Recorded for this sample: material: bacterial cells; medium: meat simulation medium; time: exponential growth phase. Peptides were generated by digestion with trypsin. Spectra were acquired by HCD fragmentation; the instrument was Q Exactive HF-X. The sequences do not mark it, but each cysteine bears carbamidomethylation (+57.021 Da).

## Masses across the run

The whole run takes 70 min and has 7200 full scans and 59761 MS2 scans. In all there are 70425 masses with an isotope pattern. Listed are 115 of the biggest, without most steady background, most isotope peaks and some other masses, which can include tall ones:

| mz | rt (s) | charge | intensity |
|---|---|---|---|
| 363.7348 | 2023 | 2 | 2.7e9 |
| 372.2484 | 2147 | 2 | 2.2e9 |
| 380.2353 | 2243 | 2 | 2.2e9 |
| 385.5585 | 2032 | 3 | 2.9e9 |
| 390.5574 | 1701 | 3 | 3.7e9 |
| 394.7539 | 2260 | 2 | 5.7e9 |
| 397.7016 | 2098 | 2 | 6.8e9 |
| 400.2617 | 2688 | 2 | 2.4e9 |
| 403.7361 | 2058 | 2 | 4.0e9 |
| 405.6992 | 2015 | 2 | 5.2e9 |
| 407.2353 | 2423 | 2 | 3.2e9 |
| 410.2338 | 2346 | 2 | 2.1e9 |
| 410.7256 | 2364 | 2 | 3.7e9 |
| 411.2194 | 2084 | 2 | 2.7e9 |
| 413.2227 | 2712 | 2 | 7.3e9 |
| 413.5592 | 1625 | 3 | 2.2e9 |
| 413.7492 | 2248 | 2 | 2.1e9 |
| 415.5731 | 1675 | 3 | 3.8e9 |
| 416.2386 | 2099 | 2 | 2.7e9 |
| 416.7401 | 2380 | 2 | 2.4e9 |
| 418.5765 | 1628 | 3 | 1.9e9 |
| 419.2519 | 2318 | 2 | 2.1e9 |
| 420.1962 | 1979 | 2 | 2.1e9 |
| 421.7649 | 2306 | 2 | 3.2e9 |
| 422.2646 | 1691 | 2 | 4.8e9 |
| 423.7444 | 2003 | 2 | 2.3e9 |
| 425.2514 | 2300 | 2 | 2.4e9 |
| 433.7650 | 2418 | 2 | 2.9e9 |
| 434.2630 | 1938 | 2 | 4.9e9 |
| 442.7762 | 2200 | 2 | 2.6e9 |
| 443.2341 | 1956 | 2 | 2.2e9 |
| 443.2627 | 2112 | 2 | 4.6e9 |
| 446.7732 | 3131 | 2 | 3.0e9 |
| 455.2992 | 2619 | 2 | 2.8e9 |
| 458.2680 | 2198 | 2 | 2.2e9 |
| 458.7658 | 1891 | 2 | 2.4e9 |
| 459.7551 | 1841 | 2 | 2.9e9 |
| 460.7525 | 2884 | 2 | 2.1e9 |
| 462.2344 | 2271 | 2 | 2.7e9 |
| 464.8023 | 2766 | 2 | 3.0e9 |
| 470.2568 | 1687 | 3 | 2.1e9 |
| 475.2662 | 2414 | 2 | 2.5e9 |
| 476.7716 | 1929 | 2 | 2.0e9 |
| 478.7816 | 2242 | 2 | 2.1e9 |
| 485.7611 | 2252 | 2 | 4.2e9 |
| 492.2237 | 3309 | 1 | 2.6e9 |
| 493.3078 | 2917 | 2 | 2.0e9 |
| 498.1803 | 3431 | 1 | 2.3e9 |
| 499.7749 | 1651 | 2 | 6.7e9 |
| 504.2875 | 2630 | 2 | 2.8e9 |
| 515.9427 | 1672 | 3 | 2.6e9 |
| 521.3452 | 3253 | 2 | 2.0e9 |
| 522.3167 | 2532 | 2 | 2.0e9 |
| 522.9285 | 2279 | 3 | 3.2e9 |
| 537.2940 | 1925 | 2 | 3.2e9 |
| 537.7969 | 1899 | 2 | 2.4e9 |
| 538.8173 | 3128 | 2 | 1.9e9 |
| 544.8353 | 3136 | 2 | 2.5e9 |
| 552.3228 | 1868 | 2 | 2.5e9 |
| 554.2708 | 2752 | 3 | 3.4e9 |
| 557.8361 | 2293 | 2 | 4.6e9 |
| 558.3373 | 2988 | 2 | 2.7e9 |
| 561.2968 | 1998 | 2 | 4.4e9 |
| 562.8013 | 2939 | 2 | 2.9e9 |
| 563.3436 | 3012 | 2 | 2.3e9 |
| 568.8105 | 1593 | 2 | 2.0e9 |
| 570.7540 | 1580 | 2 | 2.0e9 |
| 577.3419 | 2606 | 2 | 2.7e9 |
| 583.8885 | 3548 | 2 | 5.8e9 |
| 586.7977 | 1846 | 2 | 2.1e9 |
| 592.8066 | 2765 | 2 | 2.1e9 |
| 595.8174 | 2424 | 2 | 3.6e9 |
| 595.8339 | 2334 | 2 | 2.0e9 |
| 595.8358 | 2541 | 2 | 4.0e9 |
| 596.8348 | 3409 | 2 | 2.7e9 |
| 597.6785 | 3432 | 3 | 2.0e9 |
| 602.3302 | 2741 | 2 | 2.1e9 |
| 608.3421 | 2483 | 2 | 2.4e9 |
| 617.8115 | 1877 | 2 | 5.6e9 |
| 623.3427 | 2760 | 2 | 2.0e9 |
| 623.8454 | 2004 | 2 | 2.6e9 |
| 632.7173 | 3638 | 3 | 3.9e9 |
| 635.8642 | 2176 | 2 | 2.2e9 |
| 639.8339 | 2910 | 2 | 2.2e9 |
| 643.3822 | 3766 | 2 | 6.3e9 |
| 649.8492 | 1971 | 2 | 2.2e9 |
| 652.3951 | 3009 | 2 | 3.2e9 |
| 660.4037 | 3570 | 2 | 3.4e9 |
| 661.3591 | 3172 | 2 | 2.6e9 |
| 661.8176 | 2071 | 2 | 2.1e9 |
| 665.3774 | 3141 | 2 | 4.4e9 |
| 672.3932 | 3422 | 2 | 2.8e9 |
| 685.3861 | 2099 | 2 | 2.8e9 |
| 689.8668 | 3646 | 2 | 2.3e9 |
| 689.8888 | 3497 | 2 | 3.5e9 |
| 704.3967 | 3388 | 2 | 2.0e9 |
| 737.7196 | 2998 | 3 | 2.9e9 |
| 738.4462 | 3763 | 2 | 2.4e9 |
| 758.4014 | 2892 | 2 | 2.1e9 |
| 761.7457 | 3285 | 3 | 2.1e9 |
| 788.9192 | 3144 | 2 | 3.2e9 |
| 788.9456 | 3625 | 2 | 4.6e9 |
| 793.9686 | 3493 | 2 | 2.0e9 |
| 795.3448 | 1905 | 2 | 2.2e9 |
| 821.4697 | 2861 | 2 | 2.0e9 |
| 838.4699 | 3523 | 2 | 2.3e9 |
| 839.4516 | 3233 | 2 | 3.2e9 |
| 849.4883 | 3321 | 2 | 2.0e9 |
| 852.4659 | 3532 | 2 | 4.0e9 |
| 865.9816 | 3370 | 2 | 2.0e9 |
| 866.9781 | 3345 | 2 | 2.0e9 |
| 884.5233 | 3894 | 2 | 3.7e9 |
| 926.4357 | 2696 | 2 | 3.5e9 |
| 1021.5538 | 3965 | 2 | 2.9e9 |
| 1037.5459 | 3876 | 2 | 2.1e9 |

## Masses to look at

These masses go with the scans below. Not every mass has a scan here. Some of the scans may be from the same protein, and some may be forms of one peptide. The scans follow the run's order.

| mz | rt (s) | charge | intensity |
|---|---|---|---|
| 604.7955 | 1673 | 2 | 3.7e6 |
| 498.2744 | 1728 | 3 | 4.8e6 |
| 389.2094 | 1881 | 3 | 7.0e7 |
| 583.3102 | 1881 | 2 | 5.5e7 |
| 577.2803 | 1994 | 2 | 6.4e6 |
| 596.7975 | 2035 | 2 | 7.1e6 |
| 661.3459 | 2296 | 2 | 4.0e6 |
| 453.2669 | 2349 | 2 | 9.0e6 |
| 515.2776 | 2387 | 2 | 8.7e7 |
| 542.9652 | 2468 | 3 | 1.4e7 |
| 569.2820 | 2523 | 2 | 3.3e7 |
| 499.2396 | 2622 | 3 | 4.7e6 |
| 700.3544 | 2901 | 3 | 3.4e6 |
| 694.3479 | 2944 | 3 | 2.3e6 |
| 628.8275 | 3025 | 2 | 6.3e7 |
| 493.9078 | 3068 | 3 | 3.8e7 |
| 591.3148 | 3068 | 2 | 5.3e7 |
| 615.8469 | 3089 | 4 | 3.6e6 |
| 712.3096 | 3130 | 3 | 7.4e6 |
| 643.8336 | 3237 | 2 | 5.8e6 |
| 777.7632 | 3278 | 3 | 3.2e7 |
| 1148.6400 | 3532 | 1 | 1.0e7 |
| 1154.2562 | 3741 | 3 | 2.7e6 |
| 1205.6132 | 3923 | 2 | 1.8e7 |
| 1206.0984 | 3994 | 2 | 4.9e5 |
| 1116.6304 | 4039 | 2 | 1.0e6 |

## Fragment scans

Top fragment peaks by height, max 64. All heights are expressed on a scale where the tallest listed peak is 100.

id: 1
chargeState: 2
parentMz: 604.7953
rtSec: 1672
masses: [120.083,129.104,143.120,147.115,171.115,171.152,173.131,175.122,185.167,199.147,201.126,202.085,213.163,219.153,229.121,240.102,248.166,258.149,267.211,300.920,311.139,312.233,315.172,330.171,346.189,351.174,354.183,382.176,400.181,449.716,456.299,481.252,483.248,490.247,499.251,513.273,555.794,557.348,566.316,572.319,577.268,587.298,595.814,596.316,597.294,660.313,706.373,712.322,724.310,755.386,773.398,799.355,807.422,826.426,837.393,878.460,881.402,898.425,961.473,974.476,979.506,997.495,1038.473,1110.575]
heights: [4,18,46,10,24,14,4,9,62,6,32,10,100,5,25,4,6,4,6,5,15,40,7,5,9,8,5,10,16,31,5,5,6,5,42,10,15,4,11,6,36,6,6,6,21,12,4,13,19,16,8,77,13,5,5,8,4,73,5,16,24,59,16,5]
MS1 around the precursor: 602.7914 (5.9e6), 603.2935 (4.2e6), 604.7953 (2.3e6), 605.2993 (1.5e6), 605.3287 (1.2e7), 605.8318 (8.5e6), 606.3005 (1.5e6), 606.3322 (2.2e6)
Peptide call: AVSNIM[Oxidation]PEGM[Oxidation]K
Confidence: high, 99%
Competing matches: -
Source protein: asparagine synthase (glutamine-hydrolyzing) (asnB, A0A1D2LRT6)
Peak annotations:
147.115	y(1) +K
351.174	y(3) +GM[Oxidation]
577.268	y(5) +PE
724.310	y(6) +M[Oxidation]
837.393	y(7) +I
1038.473	y(9) +SN
171.115	b(2) +AV
258.149	b(3) +S
129.104	y(1)-H2O
513.273	y(5)-CH4SO
660.313	y(6)-CH4SO
773.398	y(7)-CH4SO
974.476	y(9)-CH4SO
354.183	b(4)-H2O
143.120	a(2)
Looks chimeric with: VLVVSDNHGNR, charge 2, m/z 605.33; its peaks: y(1) 175.122, b(2) 213.163, b(3) 312.233, y(3) 346.189, y(4) 483.248, y(5) 597.294, y(6) 712.322, y(7) 799.355, y(8) 898.425, y(9) 997.495, y(10) 1110.575

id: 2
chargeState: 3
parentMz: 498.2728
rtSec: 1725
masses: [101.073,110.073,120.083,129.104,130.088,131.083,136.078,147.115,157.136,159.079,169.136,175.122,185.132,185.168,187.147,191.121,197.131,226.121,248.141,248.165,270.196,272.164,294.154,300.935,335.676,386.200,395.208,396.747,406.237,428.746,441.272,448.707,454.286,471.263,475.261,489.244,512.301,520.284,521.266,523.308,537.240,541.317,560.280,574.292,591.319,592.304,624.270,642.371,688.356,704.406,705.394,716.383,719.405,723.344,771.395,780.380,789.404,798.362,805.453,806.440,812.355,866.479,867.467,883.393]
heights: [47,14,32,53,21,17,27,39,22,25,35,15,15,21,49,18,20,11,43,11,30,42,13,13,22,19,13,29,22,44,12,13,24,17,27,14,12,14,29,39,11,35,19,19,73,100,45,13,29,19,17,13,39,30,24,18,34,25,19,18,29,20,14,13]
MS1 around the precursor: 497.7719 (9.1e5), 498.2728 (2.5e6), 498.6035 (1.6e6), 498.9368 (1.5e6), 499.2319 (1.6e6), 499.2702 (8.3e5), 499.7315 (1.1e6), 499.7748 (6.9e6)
Peptide call: RIPSSM[Oxidation]TIANGTTK
Confidence: high, 99%
Competing matches: -
Source protein: asparagine synthase (glutamine-hydrolyzing) (asnB, A0A1D2LRT6)
Peak annotations:
147.115	y(1) +K
248.165	y(2) +T
406.237	y(4) +GT
520.284	y(5) +N
591.319	y(6) +A
704.406	y(7) +I
805.453	y(8) +T
270.196	b(2) +RI
454.286	b(4) +PS
541.317	b(5) +S
688.356	b(6) +M[Oxidation]
789.404	b(7) +T
395.208	b(7)^2
129.104	y(1)-H2O
130.088	y(1)-NH3
574.292	y(6)-NH3
175.122	b(3)-H2O^2
523.308	b(5)-H2O
335.676	b(6)-H2O^2
771.395	b(7)-H2O
386.200	b(7)-H2O^2

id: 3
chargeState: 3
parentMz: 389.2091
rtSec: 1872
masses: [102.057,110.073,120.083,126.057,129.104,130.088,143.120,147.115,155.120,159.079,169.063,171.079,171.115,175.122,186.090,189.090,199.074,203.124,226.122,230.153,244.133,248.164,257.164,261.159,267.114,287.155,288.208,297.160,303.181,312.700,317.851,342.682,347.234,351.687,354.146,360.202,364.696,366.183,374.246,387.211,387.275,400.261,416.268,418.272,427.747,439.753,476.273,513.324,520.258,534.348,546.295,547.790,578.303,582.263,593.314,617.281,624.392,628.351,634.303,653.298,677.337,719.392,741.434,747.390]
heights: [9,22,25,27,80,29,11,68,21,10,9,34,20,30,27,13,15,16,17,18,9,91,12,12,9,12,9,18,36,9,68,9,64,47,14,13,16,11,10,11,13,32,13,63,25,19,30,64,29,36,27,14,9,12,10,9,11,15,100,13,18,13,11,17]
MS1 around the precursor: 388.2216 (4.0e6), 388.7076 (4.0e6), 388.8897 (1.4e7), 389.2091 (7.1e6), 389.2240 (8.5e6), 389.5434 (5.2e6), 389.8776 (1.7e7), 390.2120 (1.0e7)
Peptide call: ASEHLDPIQR
Confidence: high, 99%
Competing matches: -
Source protein: asparagine synthase (glutamine-hydrolyzing) (asnB, A0A1D2LRT6)
Peak annotations:
175.122	y(1) +R
303.181	y(2) +Q
416.268	y(3) +I
513.324	y(4) +P
257.164	y(4)^2
628.351	y(5) +D
741.434	y(6) +L
439.753	y(7)^2 +H
547.790	y(9)^2 +SE
159.079	b(2) +AS
653.298	b(6)
520.258	b(5)-H2O
102.057	Imm-E
110.073	Imm-H

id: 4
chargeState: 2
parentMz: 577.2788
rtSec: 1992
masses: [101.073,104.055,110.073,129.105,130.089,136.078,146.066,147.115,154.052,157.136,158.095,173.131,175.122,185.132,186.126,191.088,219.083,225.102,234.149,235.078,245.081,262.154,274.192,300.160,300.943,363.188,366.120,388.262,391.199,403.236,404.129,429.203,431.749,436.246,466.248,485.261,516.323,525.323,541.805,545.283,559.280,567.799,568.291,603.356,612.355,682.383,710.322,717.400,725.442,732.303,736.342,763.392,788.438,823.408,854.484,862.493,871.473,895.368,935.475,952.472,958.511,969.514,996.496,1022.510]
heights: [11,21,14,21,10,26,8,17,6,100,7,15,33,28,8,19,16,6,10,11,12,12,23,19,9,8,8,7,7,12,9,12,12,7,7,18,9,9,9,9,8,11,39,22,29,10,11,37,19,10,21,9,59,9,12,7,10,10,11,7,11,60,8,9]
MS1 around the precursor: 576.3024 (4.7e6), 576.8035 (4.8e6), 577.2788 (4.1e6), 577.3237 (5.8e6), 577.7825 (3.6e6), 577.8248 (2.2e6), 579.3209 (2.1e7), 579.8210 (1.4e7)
Peptide call: MSM[Oxidation]ANSLEVR
Confidence: high, 99%
Competing matches: -
Source protein: asparagine synthase (glutamine-hydrolyzing) (asnB, A0A1D2LRT6)
Peak annotations:
175.122	y(1) +R
274.192	y(2) +V
403.236	y(3) +E
516.323	y(4) +L
603.356	y(5) +S
717.400	y(6) +N
788.438	y(7) +A
935.475	y(8) +M[Oxidation]
1022.510	y(9) +S
219.083	b(2) +MS
366.120	b(3) +M[Oxidation]
158.095	y(1)-NH3
871.473	y(8)-CH4SO
958.511	y(9)-CH4SO
191.088	a(2)
545.283	parent-CH4SO^2
104.055	Imm-M
Looks chimeric with: AIDEISHQIK, charge 2, m/z 577.32; its peaks: y(1) 147.115, b(2) 185.132, b(3) 300.160, y(3) 388.262, b(4) 429.203, y(4) 525.323, y(5) 612.355, y(6) 725.442, y(7) 854.484, y(8) 969.514

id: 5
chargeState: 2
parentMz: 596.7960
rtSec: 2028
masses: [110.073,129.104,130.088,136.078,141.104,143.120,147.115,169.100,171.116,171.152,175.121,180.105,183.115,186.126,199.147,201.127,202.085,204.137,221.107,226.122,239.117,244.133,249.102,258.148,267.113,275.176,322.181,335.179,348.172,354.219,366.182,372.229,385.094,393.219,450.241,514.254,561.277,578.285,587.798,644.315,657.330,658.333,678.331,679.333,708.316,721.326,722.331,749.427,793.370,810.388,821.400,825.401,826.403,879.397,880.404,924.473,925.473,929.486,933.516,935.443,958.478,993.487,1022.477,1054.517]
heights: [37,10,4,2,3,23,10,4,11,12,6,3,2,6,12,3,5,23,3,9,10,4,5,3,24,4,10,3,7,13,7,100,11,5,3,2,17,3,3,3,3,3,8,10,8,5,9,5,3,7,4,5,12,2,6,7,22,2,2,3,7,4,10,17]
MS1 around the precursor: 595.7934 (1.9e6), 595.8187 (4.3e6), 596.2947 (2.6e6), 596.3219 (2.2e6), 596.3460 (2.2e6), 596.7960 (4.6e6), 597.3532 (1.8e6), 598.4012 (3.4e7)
Compared with scan 1, the neutral mass is about 16.00 Da lighter. Shared peaks include that scan's b(2), b(3) and y(1). Shifted by that mass: that scan's y(3) to 335.179, y(5) to 561.277, y(6) to 708.316, y(7) to 821.400, y(9) to 1022.477.
Peptide call: AVSNIM[Oxidation]PEGMK
Confidence: high, 98%
Competing matches: -
Source protein: asparagine synthase (glutamine-hydrolyzing) (asnB, A0A1D2LRT6)
Peak annotations:
147.115	y(1) +K
335.179	y(3) +GM
561.277	y(5) +PE
708.316	y(6) +M[Oxidation]
821.400	y(7) +I
935.443	y(8) +N
1022.477	y(9) +S
171.116	b(2) +AV
258.148	b(3) +S
129.104	y(1)-H2O
130.088	y(1)-NH3
644.315	y(6)-CH4SO
958.478	y(9)-CH4SO
143.120	a(2)
Looks chimeric with: HEVFPYNER, charge 2, m/z 595.79; its peaks: y(1) 175.121, b(2) 267.113, b(3) 366.182, y(5) 678.331, y(6) 825.401, y(7) 924.473

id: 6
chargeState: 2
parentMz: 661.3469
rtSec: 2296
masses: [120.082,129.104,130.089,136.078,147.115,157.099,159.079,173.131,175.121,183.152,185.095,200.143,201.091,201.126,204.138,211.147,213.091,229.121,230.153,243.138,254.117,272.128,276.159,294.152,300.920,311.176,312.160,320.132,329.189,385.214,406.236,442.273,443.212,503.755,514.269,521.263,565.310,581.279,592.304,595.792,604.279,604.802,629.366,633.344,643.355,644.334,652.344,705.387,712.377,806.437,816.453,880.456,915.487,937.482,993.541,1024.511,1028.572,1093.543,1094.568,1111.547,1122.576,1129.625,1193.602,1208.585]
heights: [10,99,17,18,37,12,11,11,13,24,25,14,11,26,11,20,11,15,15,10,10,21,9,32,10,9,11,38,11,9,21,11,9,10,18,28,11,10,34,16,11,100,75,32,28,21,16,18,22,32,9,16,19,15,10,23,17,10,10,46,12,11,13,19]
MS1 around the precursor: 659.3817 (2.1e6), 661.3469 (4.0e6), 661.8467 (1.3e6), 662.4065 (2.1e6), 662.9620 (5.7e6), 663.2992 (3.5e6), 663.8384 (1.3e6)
Peptide call: IPSSMTIAN[Deamidated]GTTK
Confidence: high, 99%
Competing matches: -
Source protein: asparagine synthase (glutamine-hydrolyzing) (asnB, A0A1D2LRT6)
Peak annotations:
147.115	y(1) +K
406.236	y(4) +GTT
521.263	y(5) +N[Deamidated]
592.304	y(6) +A
705.387	y(7) +I
806.437	y(8) +T
937.482	y(9) +M
1024.511	y(10) +S
1111.547	y(11) +S
604.802	y(12)^2 +P
211.147	b(2) +IP
385.214	b(4) +SS
129.104	y(1)-H2O
130.089	y(1)-NH3
230.153	y(2)-H2O
503.755	y(10)-H2O^2
1093.543	y(11)-H2O
712.377	b(7)-H2O
183.152	a(2)
652.344	parent-H2O^2
254.117	int. PSS-H2O
272.128	int. PSS
320.132	int. SMT

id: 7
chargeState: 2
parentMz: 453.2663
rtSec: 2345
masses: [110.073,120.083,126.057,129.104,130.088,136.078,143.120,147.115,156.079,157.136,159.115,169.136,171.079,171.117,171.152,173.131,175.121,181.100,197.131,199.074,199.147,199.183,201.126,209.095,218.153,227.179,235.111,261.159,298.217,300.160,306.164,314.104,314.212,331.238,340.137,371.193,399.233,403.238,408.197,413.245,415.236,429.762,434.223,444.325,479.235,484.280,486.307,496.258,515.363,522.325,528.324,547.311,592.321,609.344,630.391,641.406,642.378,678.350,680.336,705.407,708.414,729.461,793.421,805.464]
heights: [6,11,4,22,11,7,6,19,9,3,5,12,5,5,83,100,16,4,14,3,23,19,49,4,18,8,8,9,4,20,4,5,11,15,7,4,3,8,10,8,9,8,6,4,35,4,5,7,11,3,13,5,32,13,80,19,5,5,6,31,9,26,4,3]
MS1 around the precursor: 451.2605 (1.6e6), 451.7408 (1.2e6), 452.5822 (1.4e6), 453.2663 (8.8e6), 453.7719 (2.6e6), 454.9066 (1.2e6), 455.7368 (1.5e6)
Peptide call: SLLLAM[Oxidation]NK
Confidence: high, 99%
Competing matches: -
Source protein: asparagine synthase (glutamine-hydrolyzing) (asnB, A0A1D2LRT6)
Peak annotations:
147.115	y(1) +K
261.159	y(2) +N
408.197	y(3) +M[Oxidation]
479.235	y(4) +A
592.321	y(5) +L
705.407	y(6) +L
201.126	b(2) +SL
314.212	b(3) +L
129.104	y(1)-H2O
130.088	y(1)-NH3
415.236	y(4)-CH4SO
528.324	y(5)-CH4SO
641.406	y(6)-CH4SO
173.131	a(2)
298.217	int. LLA

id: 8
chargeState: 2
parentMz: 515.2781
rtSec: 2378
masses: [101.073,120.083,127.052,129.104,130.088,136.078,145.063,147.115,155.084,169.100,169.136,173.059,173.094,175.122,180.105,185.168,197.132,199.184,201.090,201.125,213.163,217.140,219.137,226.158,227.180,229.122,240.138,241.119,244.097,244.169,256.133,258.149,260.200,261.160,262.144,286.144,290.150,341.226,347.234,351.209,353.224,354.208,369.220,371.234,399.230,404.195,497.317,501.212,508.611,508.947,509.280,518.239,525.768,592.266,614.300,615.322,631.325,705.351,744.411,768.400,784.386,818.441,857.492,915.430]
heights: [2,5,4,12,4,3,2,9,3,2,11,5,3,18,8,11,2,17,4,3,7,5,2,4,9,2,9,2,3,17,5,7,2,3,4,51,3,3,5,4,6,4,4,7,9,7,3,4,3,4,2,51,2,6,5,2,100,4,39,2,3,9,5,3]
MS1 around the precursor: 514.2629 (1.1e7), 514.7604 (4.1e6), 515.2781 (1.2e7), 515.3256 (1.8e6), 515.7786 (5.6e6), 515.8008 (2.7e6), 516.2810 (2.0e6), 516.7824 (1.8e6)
Peptide call: GDLLLNNDR
Confidence: high, 99%
Competing matches: -
Source protein: asparagine synthase (glutamine-hydrolyzing) (asnB, A0A1D2LRT6)
Peak annotations:
175.122	y(1) +R
290.150	y(2) +D
404.195	y(3) +N
518.239	y(4) +N
631.325	y(5) +L
744.411	y(6) +L
857.492	y(7) +L
173.059	b(2) +GD
286.144	b(3) +L
399.230	b(4) +L
501.212	y(4)-NH3
614.300	y(5)-NH3
145.063	a(2)
258.149	a(3)
371.234	a(4)
199.184	int. LL-CO
201.125	int. DL-CO
227.180	int. LL
229.122	int. DL
341.226	int. LLN

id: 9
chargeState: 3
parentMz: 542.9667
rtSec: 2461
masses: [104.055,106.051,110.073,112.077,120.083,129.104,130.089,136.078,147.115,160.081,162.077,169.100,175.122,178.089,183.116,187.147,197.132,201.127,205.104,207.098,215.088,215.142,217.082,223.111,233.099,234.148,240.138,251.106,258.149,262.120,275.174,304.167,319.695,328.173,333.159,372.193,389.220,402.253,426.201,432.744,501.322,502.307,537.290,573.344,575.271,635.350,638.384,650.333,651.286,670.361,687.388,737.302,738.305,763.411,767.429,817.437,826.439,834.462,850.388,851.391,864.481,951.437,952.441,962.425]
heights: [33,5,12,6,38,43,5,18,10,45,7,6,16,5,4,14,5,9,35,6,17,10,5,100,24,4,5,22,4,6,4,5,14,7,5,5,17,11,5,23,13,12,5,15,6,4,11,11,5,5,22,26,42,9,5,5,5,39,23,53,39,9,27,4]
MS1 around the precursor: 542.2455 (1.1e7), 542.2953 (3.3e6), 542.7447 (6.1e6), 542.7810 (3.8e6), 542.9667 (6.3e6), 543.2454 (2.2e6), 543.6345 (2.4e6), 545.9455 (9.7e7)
Peptide call: KASESFIPEHVLNR
Confidence: fairly high, 90%
Competing matches: -
Source protein: asparagine synthase (glutamine-hydrolyzing) (asnB, A0A1D2LRT6)
Peak annotations:
175.122	y(1) +R
402.253	y(3) +LN
501.322	y(4) +V
638.384	y(5) +H
319.695	y(5)^2
767.429	y(6) +E
864.481	y(7) +P
432.744	y(7)^2
763.411	b(7)
183.116	b(2)-NH3
537.290	parent-NH3^3
110.073	Imm-H
120.083	Imm-F

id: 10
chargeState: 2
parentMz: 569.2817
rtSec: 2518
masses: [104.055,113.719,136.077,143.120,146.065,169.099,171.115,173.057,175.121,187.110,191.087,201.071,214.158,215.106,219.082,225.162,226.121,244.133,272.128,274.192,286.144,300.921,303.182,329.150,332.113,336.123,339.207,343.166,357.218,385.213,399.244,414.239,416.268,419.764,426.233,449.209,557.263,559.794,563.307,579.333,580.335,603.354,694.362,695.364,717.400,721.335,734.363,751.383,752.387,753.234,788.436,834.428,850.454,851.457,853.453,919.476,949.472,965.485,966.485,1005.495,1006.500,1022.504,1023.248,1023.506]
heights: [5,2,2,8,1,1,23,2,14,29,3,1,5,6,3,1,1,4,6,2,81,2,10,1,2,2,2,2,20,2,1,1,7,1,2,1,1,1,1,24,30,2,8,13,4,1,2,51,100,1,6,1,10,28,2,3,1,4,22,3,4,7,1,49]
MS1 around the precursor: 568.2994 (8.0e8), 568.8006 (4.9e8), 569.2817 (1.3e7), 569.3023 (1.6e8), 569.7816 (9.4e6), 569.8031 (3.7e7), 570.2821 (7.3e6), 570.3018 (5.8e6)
Against scan 4, the neutral mass is about 15.99 Da lighter. Shared peaks include scan 4's b(2), y(1), y(2), y(5), y(6) and y(7). Moved by the same mass: that scan's y(8) to 919.476, y(9) to 1006.500.
Peptide call: MSMANSLEVR
Confidence: fairly high, 90%
Competing matches: -
Source protein: asparagine synthase (glutamine-hydrolyzing) (asnB, A0A1D2LRT6)
Peak annotations:
175.121	y(1) +R
274.192	y(2) +V
603.354	y(5) +SLE
717.400	y(6) +N
788.436	y(7) +A
919.476	y(8) +M
1006.500	y(9) +S
219.082	b(2) +MS
201.071	b(2)-H2O
332.113	b(3)-H2O
191.087	a(2)
104.055	Imm-M
Looks chimeric with: LGDVGDYIQR, charge 2, m/z 568.30; its peaks: b(2) 171.115, b(3) 286.144, y(2) 303.182, b(4) 385.213, y(3) 416.268, b(6) 557.263, y(4) 579.333, y(5) 694.362, y(6) 751.383, y(7) 850.454, y(8) 965.485, y(9) 1022.504

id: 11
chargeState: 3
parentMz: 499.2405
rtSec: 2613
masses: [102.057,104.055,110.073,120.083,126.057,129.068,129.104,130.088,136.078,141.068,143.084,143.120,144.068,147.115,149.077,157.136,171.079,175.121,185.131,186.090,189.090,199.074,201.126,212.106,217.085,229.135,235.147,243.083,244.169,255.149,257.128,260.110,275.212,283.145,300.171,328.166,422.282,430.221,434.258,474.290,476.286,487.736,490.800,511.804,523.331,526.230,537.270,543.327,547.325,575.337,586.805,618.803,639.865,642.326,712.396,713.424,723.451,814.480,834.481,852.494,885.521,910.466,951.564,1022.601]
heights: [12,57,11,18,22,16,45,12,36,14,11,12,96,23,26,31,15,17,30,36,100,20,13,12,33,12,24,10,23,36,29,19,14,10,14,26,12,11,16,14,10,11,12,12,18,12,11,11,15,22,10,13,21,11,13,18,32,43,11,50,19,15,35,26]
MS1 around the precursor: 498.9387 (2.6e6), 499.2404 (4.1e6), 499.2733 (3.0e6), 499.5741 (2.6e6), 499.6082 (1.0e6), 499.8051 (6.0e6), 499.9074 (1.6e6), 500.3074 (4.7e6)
Peptide call: MQYVDM[Oxidation]HTWLR
Confidence: high, 99%
Competing matches: -
Source protein: asparagine synthase (glutamine-hydrolyzing) (asnB, A0A1D2LRT6)
Peak annotations:
175.121	y(1) +R
474.290	y(3) +WL
575.337	y(4) +T
712.396	y(5) +H
430.221	y(6)^2 +M[Oxidation]
487.736	y(7)^2 +D
537.270	y(8)^2 +V
618.803	y(9)^2 +Y
260.110	b(2) +MQ
229.135	y(3)-NH3^2
910.466	y(7)-CH4SO
586.805	y(9)-CH4SO^2
243.083	b(2)-NH3
104.055	Imm-M
110.073	Imm-H
136.078	Imm-Y
Looks chimeric with: DTGGAAAVESLTFKK, charge 3, m/z 498.94; its peaks: y(1) 147.115, b(2) 217.085, y(2) 275.212, y(3) 422.282, y(4) 523.331, y(6) 723.451, y(7) 852.494, y(8) 951.564, y(9) 1022.601

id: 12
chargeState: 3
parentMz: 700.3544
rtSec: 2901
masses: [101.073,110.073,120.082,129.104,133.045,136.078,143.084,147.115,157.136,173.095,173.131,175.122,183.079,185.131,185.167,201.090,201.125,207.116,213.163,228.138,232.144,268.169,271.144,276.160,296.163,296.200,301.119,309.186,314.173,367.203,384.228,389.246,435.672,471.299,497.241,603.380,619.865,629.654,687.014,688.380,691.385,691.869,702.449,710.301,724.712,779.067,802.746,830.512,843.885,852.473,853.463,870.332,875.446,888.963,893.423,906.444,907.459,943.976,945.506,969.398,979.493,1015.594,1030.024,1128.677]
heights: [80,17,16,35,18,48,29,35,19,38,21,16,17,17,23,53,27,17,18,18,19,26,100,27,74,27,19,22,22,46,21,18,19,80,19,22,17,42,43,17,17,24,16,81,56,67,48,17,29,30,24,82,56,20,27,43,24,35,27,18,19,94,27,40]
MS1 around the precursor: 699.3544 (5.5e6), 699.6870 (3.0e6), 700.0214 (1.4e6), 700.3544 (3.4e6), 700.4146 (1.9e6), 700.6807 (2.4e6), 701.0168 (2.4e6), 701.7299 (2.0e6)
Peptide call: LSIVDVEN[Deamidated]GHQPLAYDDGR
Confidence: low, 60%
Competing matches: -
Source protein: asparagine synthase (glutamine-hydrolyzing) (asnB, A0A1D2LRT6), if the peptide is right
Peak annotations:
175.122	y(1) +R
232.144	y(2) +G
906.444	y(8)
843.885	y(15)^2
893.423	y(16)^2 +V
201.125	b(2) +LS
296.200	b(3)-H2O
173.131	a(2)
101.073	Imm-Q
110.073	Imm-H
136.078	Imm-Y

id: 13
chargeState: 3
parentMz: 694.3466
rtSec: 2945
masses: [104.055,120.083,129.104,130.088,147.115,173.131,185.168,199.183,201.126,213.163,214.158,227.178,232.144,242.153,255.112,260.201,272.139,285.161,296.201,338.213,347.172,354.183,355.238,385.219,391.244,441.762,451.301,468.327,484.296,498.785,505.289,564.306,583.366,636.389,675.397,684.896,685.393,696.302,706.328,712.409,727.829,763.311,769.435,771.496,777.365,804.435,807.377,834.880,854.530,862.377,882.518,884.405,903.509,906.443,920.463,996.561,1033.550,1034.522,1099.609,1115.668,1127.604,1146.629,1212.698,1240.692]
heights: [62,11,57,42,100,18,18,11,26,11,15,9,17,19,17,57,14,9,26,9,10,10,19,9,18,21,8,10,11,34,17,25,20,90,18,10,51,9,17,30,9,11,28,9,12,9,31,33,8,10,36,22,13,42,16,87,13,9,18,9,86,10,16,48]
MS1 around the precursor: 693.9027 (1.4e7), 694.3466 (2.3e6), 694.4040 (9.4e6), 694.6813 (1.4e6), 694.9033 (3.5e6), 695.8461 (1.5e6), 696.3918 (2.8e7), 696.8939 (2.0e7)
Peptide call: LSIVDVEN[Ammonia-loss]GHQPLAYDDGR
Confidence: very low, 35%
Competing matches: -
Source protein: asparagine synthase (glutamine-hydrolyzing) (asnB, A0A1D2LRT6), if the peptide is right
Peak annotations:
232.144	y(2) +GR
347.172	y(3) +D
696.302	y(6) +AYD
906.443	y(8) +PL
727.829	y(13)^2
777.365	y(14)^2 +V
834.880	y(15)^2 +D
884.405	y(16)^2 +V
201.126	b(2) +LS
296.201	b(3)-H2O
173.131	a(2)

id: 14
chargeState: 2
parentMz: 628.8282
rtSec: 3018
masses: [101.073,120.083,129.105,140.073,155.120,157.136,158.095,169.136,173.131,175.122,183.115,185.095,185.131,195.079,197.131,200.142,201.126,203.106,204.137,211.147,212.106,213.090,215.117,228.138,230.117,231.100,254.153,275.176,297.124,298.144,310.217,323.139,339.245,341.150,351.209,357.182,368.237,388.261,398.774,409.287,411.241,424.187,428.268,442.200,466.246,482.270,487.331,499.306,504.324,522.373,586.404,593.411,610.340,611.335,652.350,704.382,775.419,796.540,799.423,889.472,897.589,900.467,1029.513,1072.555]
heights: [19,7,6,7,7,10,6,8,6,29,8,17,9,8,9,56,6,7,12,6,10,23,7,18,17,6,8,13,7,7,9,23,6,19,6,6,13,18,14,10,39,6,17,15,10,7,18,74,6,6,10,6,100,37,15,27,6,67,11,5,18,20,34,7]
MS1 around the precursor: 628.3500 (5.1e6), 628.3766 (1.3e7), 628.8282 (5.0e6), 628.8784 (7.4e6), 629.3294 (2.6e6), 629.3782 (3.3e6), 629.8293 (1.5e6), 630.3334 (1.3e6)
Peptide call: NIETFSVGFSR
Confidence: high, 99%
Competing matches: -
Source protein: asparagine synthase (glutamine-hydrolyzing) (asnB, A0A1D2LRT6)
Peak annotations:
175.122	y(1) +R
466.246	y(4) +GFS
652.350	y(6) +SV
799.423	y(7) +F
900.467	y(8) +T
1029.513	y(9) +E
228.138	b(2) +NI
357.182	b(3) +E
158.095	y(1)-NH3
200.142	a(2)
120.083	Imm-F
Looks chimeric with: ETQTPLVVLAGK, charge 2, m/z 628.38; its peaks: y(2) 204.137, b(2) 231.100, y(3) 275.176, y(4) 388.261, y(5) 487.331, y(6) 586.404, y(8) 796.540, y(9) 897.589

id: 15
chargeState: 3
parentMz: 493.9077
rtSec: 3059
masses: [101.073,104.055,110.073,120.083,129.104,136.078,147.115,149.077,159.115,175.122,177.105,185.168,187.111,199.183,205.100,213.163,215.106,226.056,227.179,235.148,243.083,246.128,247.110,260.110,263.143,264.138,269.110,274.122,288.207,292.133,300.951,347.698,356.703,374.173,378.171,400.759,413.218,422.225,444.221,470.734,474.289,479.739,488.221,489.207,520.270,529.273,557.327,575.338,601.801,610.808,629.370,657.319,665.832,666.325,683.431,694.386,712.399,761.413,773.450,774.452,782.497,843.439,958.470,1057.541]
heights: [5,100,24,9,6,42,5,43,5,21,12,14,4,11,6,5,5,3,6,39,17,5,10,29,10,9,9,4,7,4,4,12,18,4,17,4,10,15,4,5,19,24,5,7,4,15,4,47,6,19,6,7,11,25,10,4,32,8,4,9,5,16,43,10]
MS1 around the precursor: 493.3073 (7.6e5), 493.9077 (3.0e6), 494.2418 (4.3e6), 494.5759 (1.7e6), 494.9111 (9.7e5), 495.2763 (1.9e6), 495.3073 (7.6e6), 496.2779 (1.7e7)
Against scan 11, this peptide measures about 16.00 Da lighter. Recurring here: scan 11's b(2), y(1), y(3), y(4) and y(5). Moved by the same mass, divided by the ion's charge: that scan's y(6)^2 to 422.225, y(7)^2 to 479.739, y(8)^2 to 529.273, y(9)^2 to 610.808.
Peptide call: MQYVDMHTWLR
Confidence: high, 99%
Competing matches: -
Source protein: asparagine synthase (glutamine-hydrolyzing) (asnB, A0A1D2LRT6)
Peak annotations:
175.122	y(1) +R
288.207	y(2) +L
474.289	y(3) +W
575.338	y(4) +T
712.399	y(5) +H
356.703	y(5)^2
843.439	y(6) +M
422.225	y(6)^2
958.470	y(7) +D
479.739	y(7)^2
1057.541	y(8) +V
529.273	y(8)^2
610.808	y(9)^2 +Y
260.110	b(2) +MQ
557.327	y(4)-H2O
694.386	y(5)-H2O
347.698	y(5)-H2O^2
413.218	y(6)-H2O^2
470.734	y(7)-H2O^2
520.270	y(8)-H2O^2
601.801	y(9)-H2O^2
665.832	y(10)-H2O^2
666.325	y(10)-NH3^2
243.083	b(2)-NH3
187.111	int. VD-CO
215.106	int. VD
235.148	int. YV-CO
263.143	int. YV
264.138	int. QY-CO
269.110	int. MH
292.133	int. QY
378.171	int. YVD
101.073	Imm-Q
104.055	Imm-M
110.073	Imm-H
136.078	Imm-Y

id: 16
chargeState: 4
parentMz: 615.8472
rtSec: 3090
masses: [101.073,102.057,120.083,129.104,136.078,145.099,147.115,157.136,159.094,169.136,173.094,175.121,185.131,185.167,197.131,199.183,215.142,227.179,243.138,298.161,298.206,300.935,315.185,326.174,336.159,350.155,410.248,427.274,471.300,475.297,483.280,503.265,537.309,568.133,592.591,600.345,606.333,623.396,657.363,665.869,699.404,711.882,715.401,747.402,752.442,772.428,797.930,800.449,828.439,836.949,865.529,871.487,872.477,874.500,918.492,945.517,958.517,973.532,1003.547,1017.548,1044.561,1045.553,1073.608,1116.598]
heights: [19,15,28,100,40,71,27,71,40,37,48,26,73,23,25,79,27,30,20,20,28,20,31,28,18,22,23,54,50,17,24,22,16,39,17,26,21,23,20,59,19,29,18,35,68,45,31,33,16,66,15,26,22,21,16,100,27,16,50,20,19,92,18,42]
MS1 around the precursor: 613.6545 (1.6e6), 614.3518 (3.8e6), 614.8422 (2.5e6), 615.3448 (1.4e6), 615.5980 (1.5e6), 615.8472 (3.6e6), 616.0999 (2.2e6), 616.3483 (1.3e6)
Peptide call: KIGQPVEITAYWKPTFEPVQK via the M+1 peak
Confidence: high, 99%
Competing matches: -
Source protein: asparagine synthase (glutamine-hydrolyzing) (asnB, A0A1D2LRT6)
Peak annotations:
147.115	y(1) +K
471.300	y(4) +PVQ
600.345	y(5) +E
747.402	y(6) +F
945.517	y(8) +PT
1073.608	y(9) +K
537.309	y(9)^2
711.882	y(11)^2 +YW
797.930	y(13)^2 +TA
427.274	b(4)
623.396	b(6) +PV
752.442	b(7) +E
865.529	b(8) +I
129.104	y(1)-H2O
410.248	b(4)-NH3
326.174	int. PVE
336.159	int. TAY
101.073	Imm-Q
102.057	Imm-E
120.083	Imm-F
136.078	Imm-Y
159.094	Imm-W

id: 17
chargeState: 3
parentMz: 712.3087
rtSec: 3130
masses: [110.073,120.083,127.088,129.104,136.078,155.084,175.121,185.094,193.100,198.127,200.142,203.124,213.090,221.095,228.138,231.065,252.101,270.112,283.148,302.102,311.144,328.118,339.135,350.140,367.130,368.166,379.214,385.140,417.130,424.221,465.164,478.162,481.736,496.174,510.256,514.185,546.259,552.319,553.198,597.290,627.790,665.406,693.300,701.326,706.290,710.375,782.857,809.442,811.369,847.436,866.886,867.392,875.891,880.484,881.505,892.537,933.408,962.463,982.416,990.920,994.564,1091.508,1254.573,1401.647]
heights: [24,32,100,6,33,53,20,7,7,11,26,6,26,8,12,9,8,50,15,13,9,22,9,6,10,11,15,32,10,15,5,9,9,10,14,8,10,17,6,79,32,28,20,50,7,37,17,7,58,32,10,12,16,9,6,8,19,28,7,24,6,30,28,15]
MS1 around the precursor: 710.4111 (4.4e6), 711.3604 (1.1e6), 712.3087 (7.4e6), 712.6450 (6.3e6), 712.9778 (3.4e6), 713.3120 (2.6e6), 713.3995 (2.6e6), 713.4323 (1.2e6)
Peptide call: GPDDEGYFYEDHISMGFR
Confidence: high, 99%
Competing matches: -
Source protein: asparagine synthase (glutamine-hydrolyzing) (asnB, A0A1D2LRT6)
Peak annotations:
175.121	y(1) +R
379.214	y(3) +GF
510.256	y(4) +M
597.290	y(5) +S
710.375	y(6) +I
847.436	y(7) +H
424.221	y(7)^2
962.463	y(8) +D
481.736	y(8)^2
1091.508	y(9) +E
546.259	y(9)^2
1254.573	y(10) +Y
627.790	y(10)^2
1401.647	y(11) +F
701.326	y(11)^2
782.857	y(12)^2 +Y
811.369	y(13)^2 +G
875.891	y(14)^2 +E
933.408	y(15)^2 +D
990.920	y(16)^2 +D
693.300	y(17)^3 +P
155.084	b(2) +GP
270.112	b(3) +D
385.140	b(4) +D
514.185	b(5) +E
866.886	y(14)-H2O^2
982.416	y(16)-NH3^2
252.101	b(3)-H2O
367.130	b(4)-H2O
496.174	b(5)-H2O
553.198	b(6)-H2O
127.088	a(2)
185.094	int. PD-CO
193.100	int. GY-CO
213.090	int. PD
221.095	int. GY
231.065	int. DD
283.148	int. YF-CO
302.102	int. DEG
311.144	int. YF
328.118	int. PDD
350.140	int. EGY
368.166	int. GYF
417.130	int. DDEG
465.164	int. DEGY
110.073	Imm-H
120.083	Imm-F
136.078	Imm-Y
867.392	y(14)-H2O^2 13C

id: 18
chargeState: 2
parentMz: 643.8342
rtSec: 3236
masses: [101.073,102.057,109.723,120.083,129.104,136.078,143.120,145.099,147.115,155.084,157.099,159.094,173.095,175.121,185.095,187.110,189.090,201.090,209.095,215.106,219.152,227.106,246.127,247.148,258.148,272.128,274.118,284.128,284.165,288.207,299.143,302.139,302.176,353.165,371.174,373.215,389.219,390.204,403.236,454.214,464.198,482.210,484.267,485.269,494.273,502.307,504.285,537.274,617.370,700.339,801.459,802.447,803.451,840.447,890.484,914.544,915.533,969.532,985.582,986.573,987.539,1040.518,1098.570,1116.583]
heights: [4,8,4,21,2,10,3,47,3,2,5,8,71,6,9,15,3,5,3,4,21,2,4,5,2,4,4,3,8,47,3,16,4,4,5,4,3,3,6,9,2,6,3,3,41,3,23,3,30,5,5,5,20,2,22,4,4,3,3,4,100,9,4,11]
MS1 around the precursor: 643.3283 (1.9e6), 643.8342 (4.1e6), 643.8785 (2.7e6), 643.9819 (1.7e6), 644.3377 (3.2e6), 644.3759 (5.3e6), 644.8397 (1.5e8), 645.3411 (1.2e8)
Peptide call: FVGN[Deamidated]AFIFNEK
Confidence: very low, 35%
Competing matches: -
Source protein: asparagine synthase (glutamine-hydrolyzing) (asnB, A0A1D2LRT6), if the peptide is right
Peak annotations:
147.115	y(1) +K
390.204	y(3) +NE
537.274	y(4) +F
1040.518	y(9)
247.148	b(2) +FV
129.104	y(1)-H2O
258.148	y(2)-H2O
219.152	a(2)
102.057	Imm-E
120.083	Imm-F

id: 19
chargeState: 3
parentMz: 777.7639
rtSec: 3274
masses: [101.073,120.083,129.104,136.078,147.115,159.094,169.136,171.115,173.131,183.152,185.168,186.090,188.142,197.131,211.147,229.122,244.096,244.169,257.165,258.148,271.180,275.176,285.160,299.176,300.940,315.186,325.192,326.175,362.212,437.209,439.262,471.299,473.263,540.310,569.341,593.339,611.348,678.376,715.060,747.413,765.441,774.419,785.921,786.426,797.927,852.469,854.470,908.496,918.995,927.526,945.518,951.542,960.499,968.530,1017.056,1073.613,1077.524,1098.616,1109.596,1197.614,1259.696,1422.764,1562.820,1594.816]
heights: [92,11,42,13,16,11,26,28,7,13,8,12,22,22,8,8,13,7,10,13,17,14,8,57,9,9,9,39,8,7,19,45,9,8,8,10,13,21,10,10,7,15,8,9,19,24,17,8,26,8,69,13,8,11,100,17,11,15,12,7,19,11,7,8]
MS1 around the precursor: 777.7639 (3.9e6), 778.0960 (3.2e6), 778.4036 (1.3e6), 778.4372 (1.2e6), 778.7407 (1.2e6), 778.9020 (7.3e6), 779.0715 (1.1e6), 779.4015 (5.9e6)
Peptide call: IGQPVEITAYWKPTFEPVQK
Confidence: high, 99%
Competing matches: -
Source protein: asparagine synthase (glutamine-hydrolyzing) (asnB, A0A1D2LRT6)
Peak annotations:
147.115	y(1) +K
275.176	y(2) +Q
471.299	y(4) +PV
747.413	y(6) +FE
945.518	y(8) +PT
473.263	y(8)^2
1073.613	y(9) +K
1259.696	y(10) +W
1422.764	y(11) +Y
797.927	y(13)^2 +TA
854.470	y(14)^2 +I
918.995	y(15)^2 +E
968.530	y(16)^2 +V
1017.056	y(17)^2 +P
678.376	y(17)^3
1109.596	y(19)^2 +GQ
171.115	b(2) +IG
299.176	b(3) +Q
129.104	y(1)-H2O
257.165	y(2)-H2O
258.148	y(2)-NH3
271.180	a(3)
169.136	int. PV-CO
186.090	int. GQ
197.131	int. PV
229.122	int. VE
315.186	int. WK
325.192	int. QPV
326.175	int. PVE
439.262	int. PVEI
540.310	int. PVEIT
611.348	int. PVEITA
101.073	Imm-Q
120.083	Imm-F
136.078	Imm-Y
159.094	Imm-W

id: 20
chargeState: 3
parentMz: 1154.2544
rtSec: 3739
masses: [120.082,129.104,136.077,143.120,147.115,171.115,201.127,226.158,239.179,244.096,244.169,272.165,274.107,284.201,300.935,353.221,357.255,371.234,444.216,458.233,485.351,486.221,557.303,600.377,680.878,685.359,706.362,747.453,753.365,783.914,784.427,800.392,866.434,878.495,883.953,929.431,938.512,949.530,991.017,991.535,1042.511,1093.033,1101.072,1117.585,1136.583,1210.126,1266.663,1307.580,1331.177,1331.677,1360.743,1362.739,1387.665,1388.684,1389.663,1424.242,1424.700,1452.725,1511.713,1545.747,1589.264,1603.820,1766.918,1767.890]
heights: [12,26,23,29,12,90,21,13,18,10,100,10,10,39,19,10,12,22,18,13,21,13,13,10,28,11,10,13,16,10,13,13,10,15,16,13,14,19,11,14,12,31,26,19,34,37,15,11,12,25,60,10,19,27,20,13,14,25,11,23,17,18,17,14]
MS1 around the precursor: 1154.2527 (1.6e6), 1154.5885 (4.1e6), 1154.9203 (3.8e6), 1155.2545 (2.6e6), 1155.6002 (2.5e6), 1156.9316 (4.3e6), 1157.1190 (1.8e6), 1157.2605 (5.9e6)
Peptide call: VALSGEGADELFAGYTIYNEPNSLAMFDKIPK
Confidence: high, 99%
Competing matches: -
Source protein: asparagine synthase (glutamine-hydrolyzing) (asnB, A0A1D2LRT6)
Peak annotations:
147.115	y(1) +K
244.169	y(2) +P
357.255	y(3) +I
485.351	y(4) +K
600.377	y(5) +D
747.453	y(6) +F
878.495	y(7) +M
949.530	y(8) +A
1360.743	y(12)
680.878	y(12)^2
1603.820	y(14) +NE
1766.918	y(15) +Y
883.953	y(15)^2
991.017	y(17)^2 +TI
1101.072	y(19)^2 +GY
1136.583	y(20)^2 +A
1210.126	y(21)^2 +F
1266.663	y(22)^2 +L
1331.177	y(23)^2 +E
1388.684	y(24)^2 +D
1424.242	y(25)^2 +A
1452.725	y(26)^2 +G
1545.747	y(28)^2 +GE
1589.264	y(29)^2 +S
171.115	b(2) +VA
284.201	b(3) +L
371.234	b(4) +S
557.303	b(6) +GE
685.359	b(8) +GA
800.392	b(9) +D
929.431	b(10) +E
1042.511	b(11) +L
129.104	y(1)-H2O
226.158	y(2)-H2O
353.221	b(4)-H2O
143.120	a(2)
201.127	int. LS
244.096	int. NE
272.165	int. ALS
274.107	int. SGE
120.082	Imm-F
136.077	Imm-Y
1331.677	y(23)^2 13C

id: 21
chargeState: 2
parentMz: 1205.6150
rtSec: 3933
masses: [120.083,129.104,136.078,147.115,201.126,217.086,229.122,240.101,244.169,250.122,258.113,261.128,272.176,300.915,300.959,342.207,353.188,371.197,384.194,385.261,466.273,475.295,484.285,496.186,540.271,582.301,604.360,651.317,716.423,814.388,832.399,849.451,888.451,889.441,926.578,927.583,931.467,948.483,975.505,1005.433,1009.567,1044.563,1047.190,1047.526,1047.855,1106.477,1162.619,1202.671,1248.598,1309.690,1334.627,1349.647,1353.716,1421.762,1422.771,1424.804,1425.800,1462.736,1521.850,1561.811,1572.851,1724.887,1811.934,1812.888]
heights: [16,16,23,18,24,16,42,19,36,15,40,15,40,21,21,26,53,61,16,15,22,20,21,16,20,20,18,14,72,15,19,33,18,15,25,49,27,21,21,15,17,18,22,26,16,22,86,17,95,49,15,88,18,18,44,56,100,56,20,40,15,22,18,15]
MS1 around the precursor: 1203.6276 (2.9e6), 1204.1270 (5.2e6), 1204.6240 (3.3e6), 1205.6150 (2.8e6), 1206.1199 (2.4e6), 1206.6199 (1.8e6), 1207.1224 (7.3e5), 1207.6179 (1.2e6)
Peptide call: LGVNNTSYVITPEEFMEELPK
Confidence: fairly high, 90%
Competing matches: -
Source protein: asparagine synthase (glutamine-hydrolyzing) (asnB, A0A1D2LRT6)
Peak annotations:
147.115	y(1) +K
244.169	y(2) +P
1248.598	y(10)
1349.647	y(11) +T
1462.736	y(12) +I
1561.811	y(13) +V
1724.887	y(14) +Y
1811.934	y(15) +S
948.483	b(9)
1162.619	b(11) +IT
129.104	y(1)-H2O
582.301	b(6)-NH3
832.399	b(8)-NH3
931.467	b(9)-NH3
1044.563	b(10)-NH3
120.083	Imm-F
136.078	Imm-Y

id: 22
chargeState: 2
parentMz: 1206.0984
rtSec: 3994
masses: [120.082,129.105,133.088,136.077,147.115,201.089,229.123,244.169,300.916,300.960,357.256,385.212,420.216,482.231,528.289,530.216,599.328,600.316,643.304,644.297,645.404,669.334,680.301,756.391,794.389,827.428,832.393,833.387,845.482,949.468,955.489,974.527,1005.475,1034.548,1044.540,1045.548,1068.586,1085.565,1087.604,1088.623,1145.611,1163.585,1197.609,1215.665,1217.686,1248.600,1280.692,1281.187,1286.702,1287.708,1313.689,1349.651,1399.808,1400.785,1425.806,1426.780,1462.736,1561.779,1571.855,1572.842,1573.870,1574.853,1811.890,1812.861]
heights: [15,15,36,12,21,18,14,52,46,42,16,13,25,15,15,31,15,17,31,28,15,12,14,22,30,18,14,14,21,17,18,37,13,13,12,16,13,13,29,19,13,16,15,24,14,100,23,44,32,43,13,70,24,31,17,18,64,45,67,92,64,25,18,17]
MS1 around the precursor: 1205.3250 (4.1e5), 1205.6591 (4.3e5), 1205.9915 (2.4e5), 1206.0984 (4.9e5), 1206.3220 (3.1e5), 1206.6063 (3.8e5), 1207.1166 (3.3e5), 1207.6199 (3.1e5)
Against scan 21, this peptide measures about 0.97 Da heavier. The peaks in common include that scan's y(1), y(2), y(10), y(11), y(12) and y(13). Moved by the same mass: that scan's b(9) to 949.468, b(11) to 1163.585.
Peptide call: LGVN[Deamidated]NTSYVITPEEFMEELPK
Confidence: medium, 75%
Competing matches: LGVNN[Deamidated]TSYVITPEEFMEELPK (very low, 5%)
Source protein: asparagine synthase (glutamine-hydrolyzing) (asnB, A0A1D2LRT6)
Peak annotations for the first candidate:
147.115	y(1) +K
244.169	y(2) +P
357.256	y(3) +L
1248.600	y(10)
1349.651	y(11) +T
1462.736	y(12) +I
1561.779	y(13) +V
1811.890	y(15) +SY
385.212	b(4)
600.316	b(6) +NT
949.468	b(9) +SYV
1163.585	b(11) +IT
129.105	y(1)-H2O
1005.475	y(8)-NH3
482.231	b(5)-NH3
669.334	b(7)-H2O
832.393	b(8)-H2O
833.387	b(8)-NH3
1044.540	b(10)-H2O
1045.548	b(10)-NH3
1145.611	b(11)-H2O
1197.609	parent-NH3^2
120.082	Imm-F
136.077	Imm-Y

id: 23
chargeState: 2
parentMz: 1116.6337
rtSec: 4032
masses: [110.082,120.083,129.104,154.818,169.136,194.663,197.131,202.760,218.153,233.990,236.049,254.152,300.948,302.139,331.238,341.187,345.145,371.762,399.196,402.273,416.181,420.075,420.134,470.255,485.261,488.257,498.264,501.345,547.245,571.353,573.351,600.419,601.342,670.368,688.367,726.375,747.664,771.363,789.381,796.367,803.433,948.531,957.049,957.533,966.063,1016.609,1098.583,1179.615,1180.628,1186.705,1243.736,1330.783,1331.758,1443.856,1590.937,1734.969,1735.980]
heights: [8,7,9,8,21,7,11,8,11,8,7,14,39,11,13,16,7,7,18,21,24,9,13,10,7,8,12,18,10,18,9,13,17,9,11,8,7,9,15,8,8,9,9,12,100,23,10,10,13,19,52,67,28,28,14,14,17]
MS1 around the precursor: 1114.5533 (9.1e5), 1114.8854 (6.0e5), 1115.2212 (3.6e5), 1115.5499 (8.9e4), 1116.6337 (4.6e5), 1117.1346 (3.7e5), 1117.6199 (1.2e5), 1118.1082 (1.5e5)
Peptide call: SDVPVGSFLSGGIDSTIVVALAK
Confidence: fairly high, 90%
Competing matches: -
Source protein: asparagine synthase (glutamine-hydrolyzing) (asnB, A0A1D2LRT6)
Peak annotations:
218.153	y(2) +AK
331.238	y(3) +L
402.273	y(4) +A
501.345	y(5) +V
600.419	y(6) +V
1016.609	y(10)
1186.705	y(12) +GI
1243.736	y(13) +G
1330.783	y(14) +S
1443.856	y(15) +L
1590.937	y(16) +F
1734.969	y(18) +GS
966.063	y(20)^2 +PV
302.139	b(3) +SDV
399.196	b(4) +P
498.264	b(5) +V
789.381	b(8) +GSF
129.104	y(1)-H2O
957.049	y(20)-H2O^2
957.533	y(20)-NH3^2
771.363	b(8)-H2O
169.136	int. VP-CO
197.131	int. VP
254.152	int. PVG
341.187	int. PVGS
488.257	int. PVGSF
601.342	int. PVGSFL
120.083	Imm-F
1735.980	y(18) 13C

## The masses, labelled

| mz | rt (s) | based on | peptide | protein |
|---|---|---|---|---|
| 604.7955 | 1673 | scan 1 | AVSNIM[Oxidation]PEGM[Oxidation]K | asnB |
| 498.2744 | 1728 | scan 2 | RIPSSM[Oxidation]TIANGTTK | asnB |
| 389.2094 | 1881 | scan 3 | ASEHLDPIQR | asnB |
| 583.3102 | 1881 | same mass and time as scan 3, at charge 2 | ASEHLDPIQR | asnB |
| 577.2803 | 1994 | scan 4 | MSM[Oxidation]ANSLEVR | asnB |
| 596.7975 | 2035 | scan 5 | AVSNIM[Oxidation]PEGMK | asnB |
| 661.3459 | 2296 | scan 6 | IPSSMTIAN[Deamidated]GTTK | asnB |
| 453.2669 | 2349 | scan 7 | SLLLAM[Oxidation]NK | asnB |
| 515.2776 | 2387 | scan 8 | GDLLLNNDR | asnB |
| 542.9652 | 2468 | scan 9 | KASESFIPEHVLNR | asnB |
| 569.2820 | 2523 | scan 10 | MSMANSLEVR | asnB |
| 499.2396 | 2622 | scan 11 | MQYVDM[Oxidation]HTWLR | asnB |
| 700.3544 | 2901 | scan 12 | LSIVDVEN[Deamidated]GHQPLAYDDGR (uncertain) | asnB, if the peptide is right |
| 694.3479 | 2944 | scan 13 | LSIVDVEN[Ammonia-loss]GHQPLAYDDGR (only a guess) | asnB, if the peptide is right |
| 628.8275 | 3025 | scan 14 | NIETFSVGFSR | asnB |
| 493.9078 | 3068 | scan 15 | MQYVDMHTWLR | asnB |
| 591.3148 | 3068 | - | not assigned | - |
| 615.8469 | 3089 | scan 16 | KIGQPVEITAYWKPTFEPVQK via the M+1 peak | asnB |
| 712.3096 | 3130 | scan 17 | GPDDEGYFYEDHISMGFR | asnB |
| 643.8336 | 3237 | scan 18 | FVGN[Deamidated]AFIFNEK (only a guess) | asnB, if the peptide is right |
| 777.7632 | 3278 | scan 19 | IGQPVEITAYWKPTFEPVQK | asnB |
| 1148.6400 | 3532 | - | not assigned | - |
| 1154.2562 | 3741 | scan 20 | VALSGEGADELFAGYTIYNEPNSLAMFDKIPK | asnB |
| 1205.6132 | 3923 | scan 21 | LGVNNTSYVITPEEFMEELPK | asnB |
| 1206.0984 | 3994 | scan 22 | LGVN[Deamidated]NTSYVITPEEFMEELPK (site uncertain) | asnB |
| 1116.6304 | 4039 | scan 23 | SDVPVGSFLSGGIDSTIVVALAK | asnB |

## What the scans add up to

- Scans 1, 2, 3, 4, 5, 6, 7, 8, 9, 10, 11, 14, 15, 16, 17, 19, 20, 21, 22 and 23: 16 peptides of asparagine synthase (glutamine-hydrolyzing) (asnB, A0A1D2LRT6). These scans cover residues 34-51, 166-173, 212-232, 255-277, 282-292, 308-328, 358-389, 397-407, 458-497, 511-524 and 529-542 of its 633 residues. Scans 12, 13 and 18 may belong here too.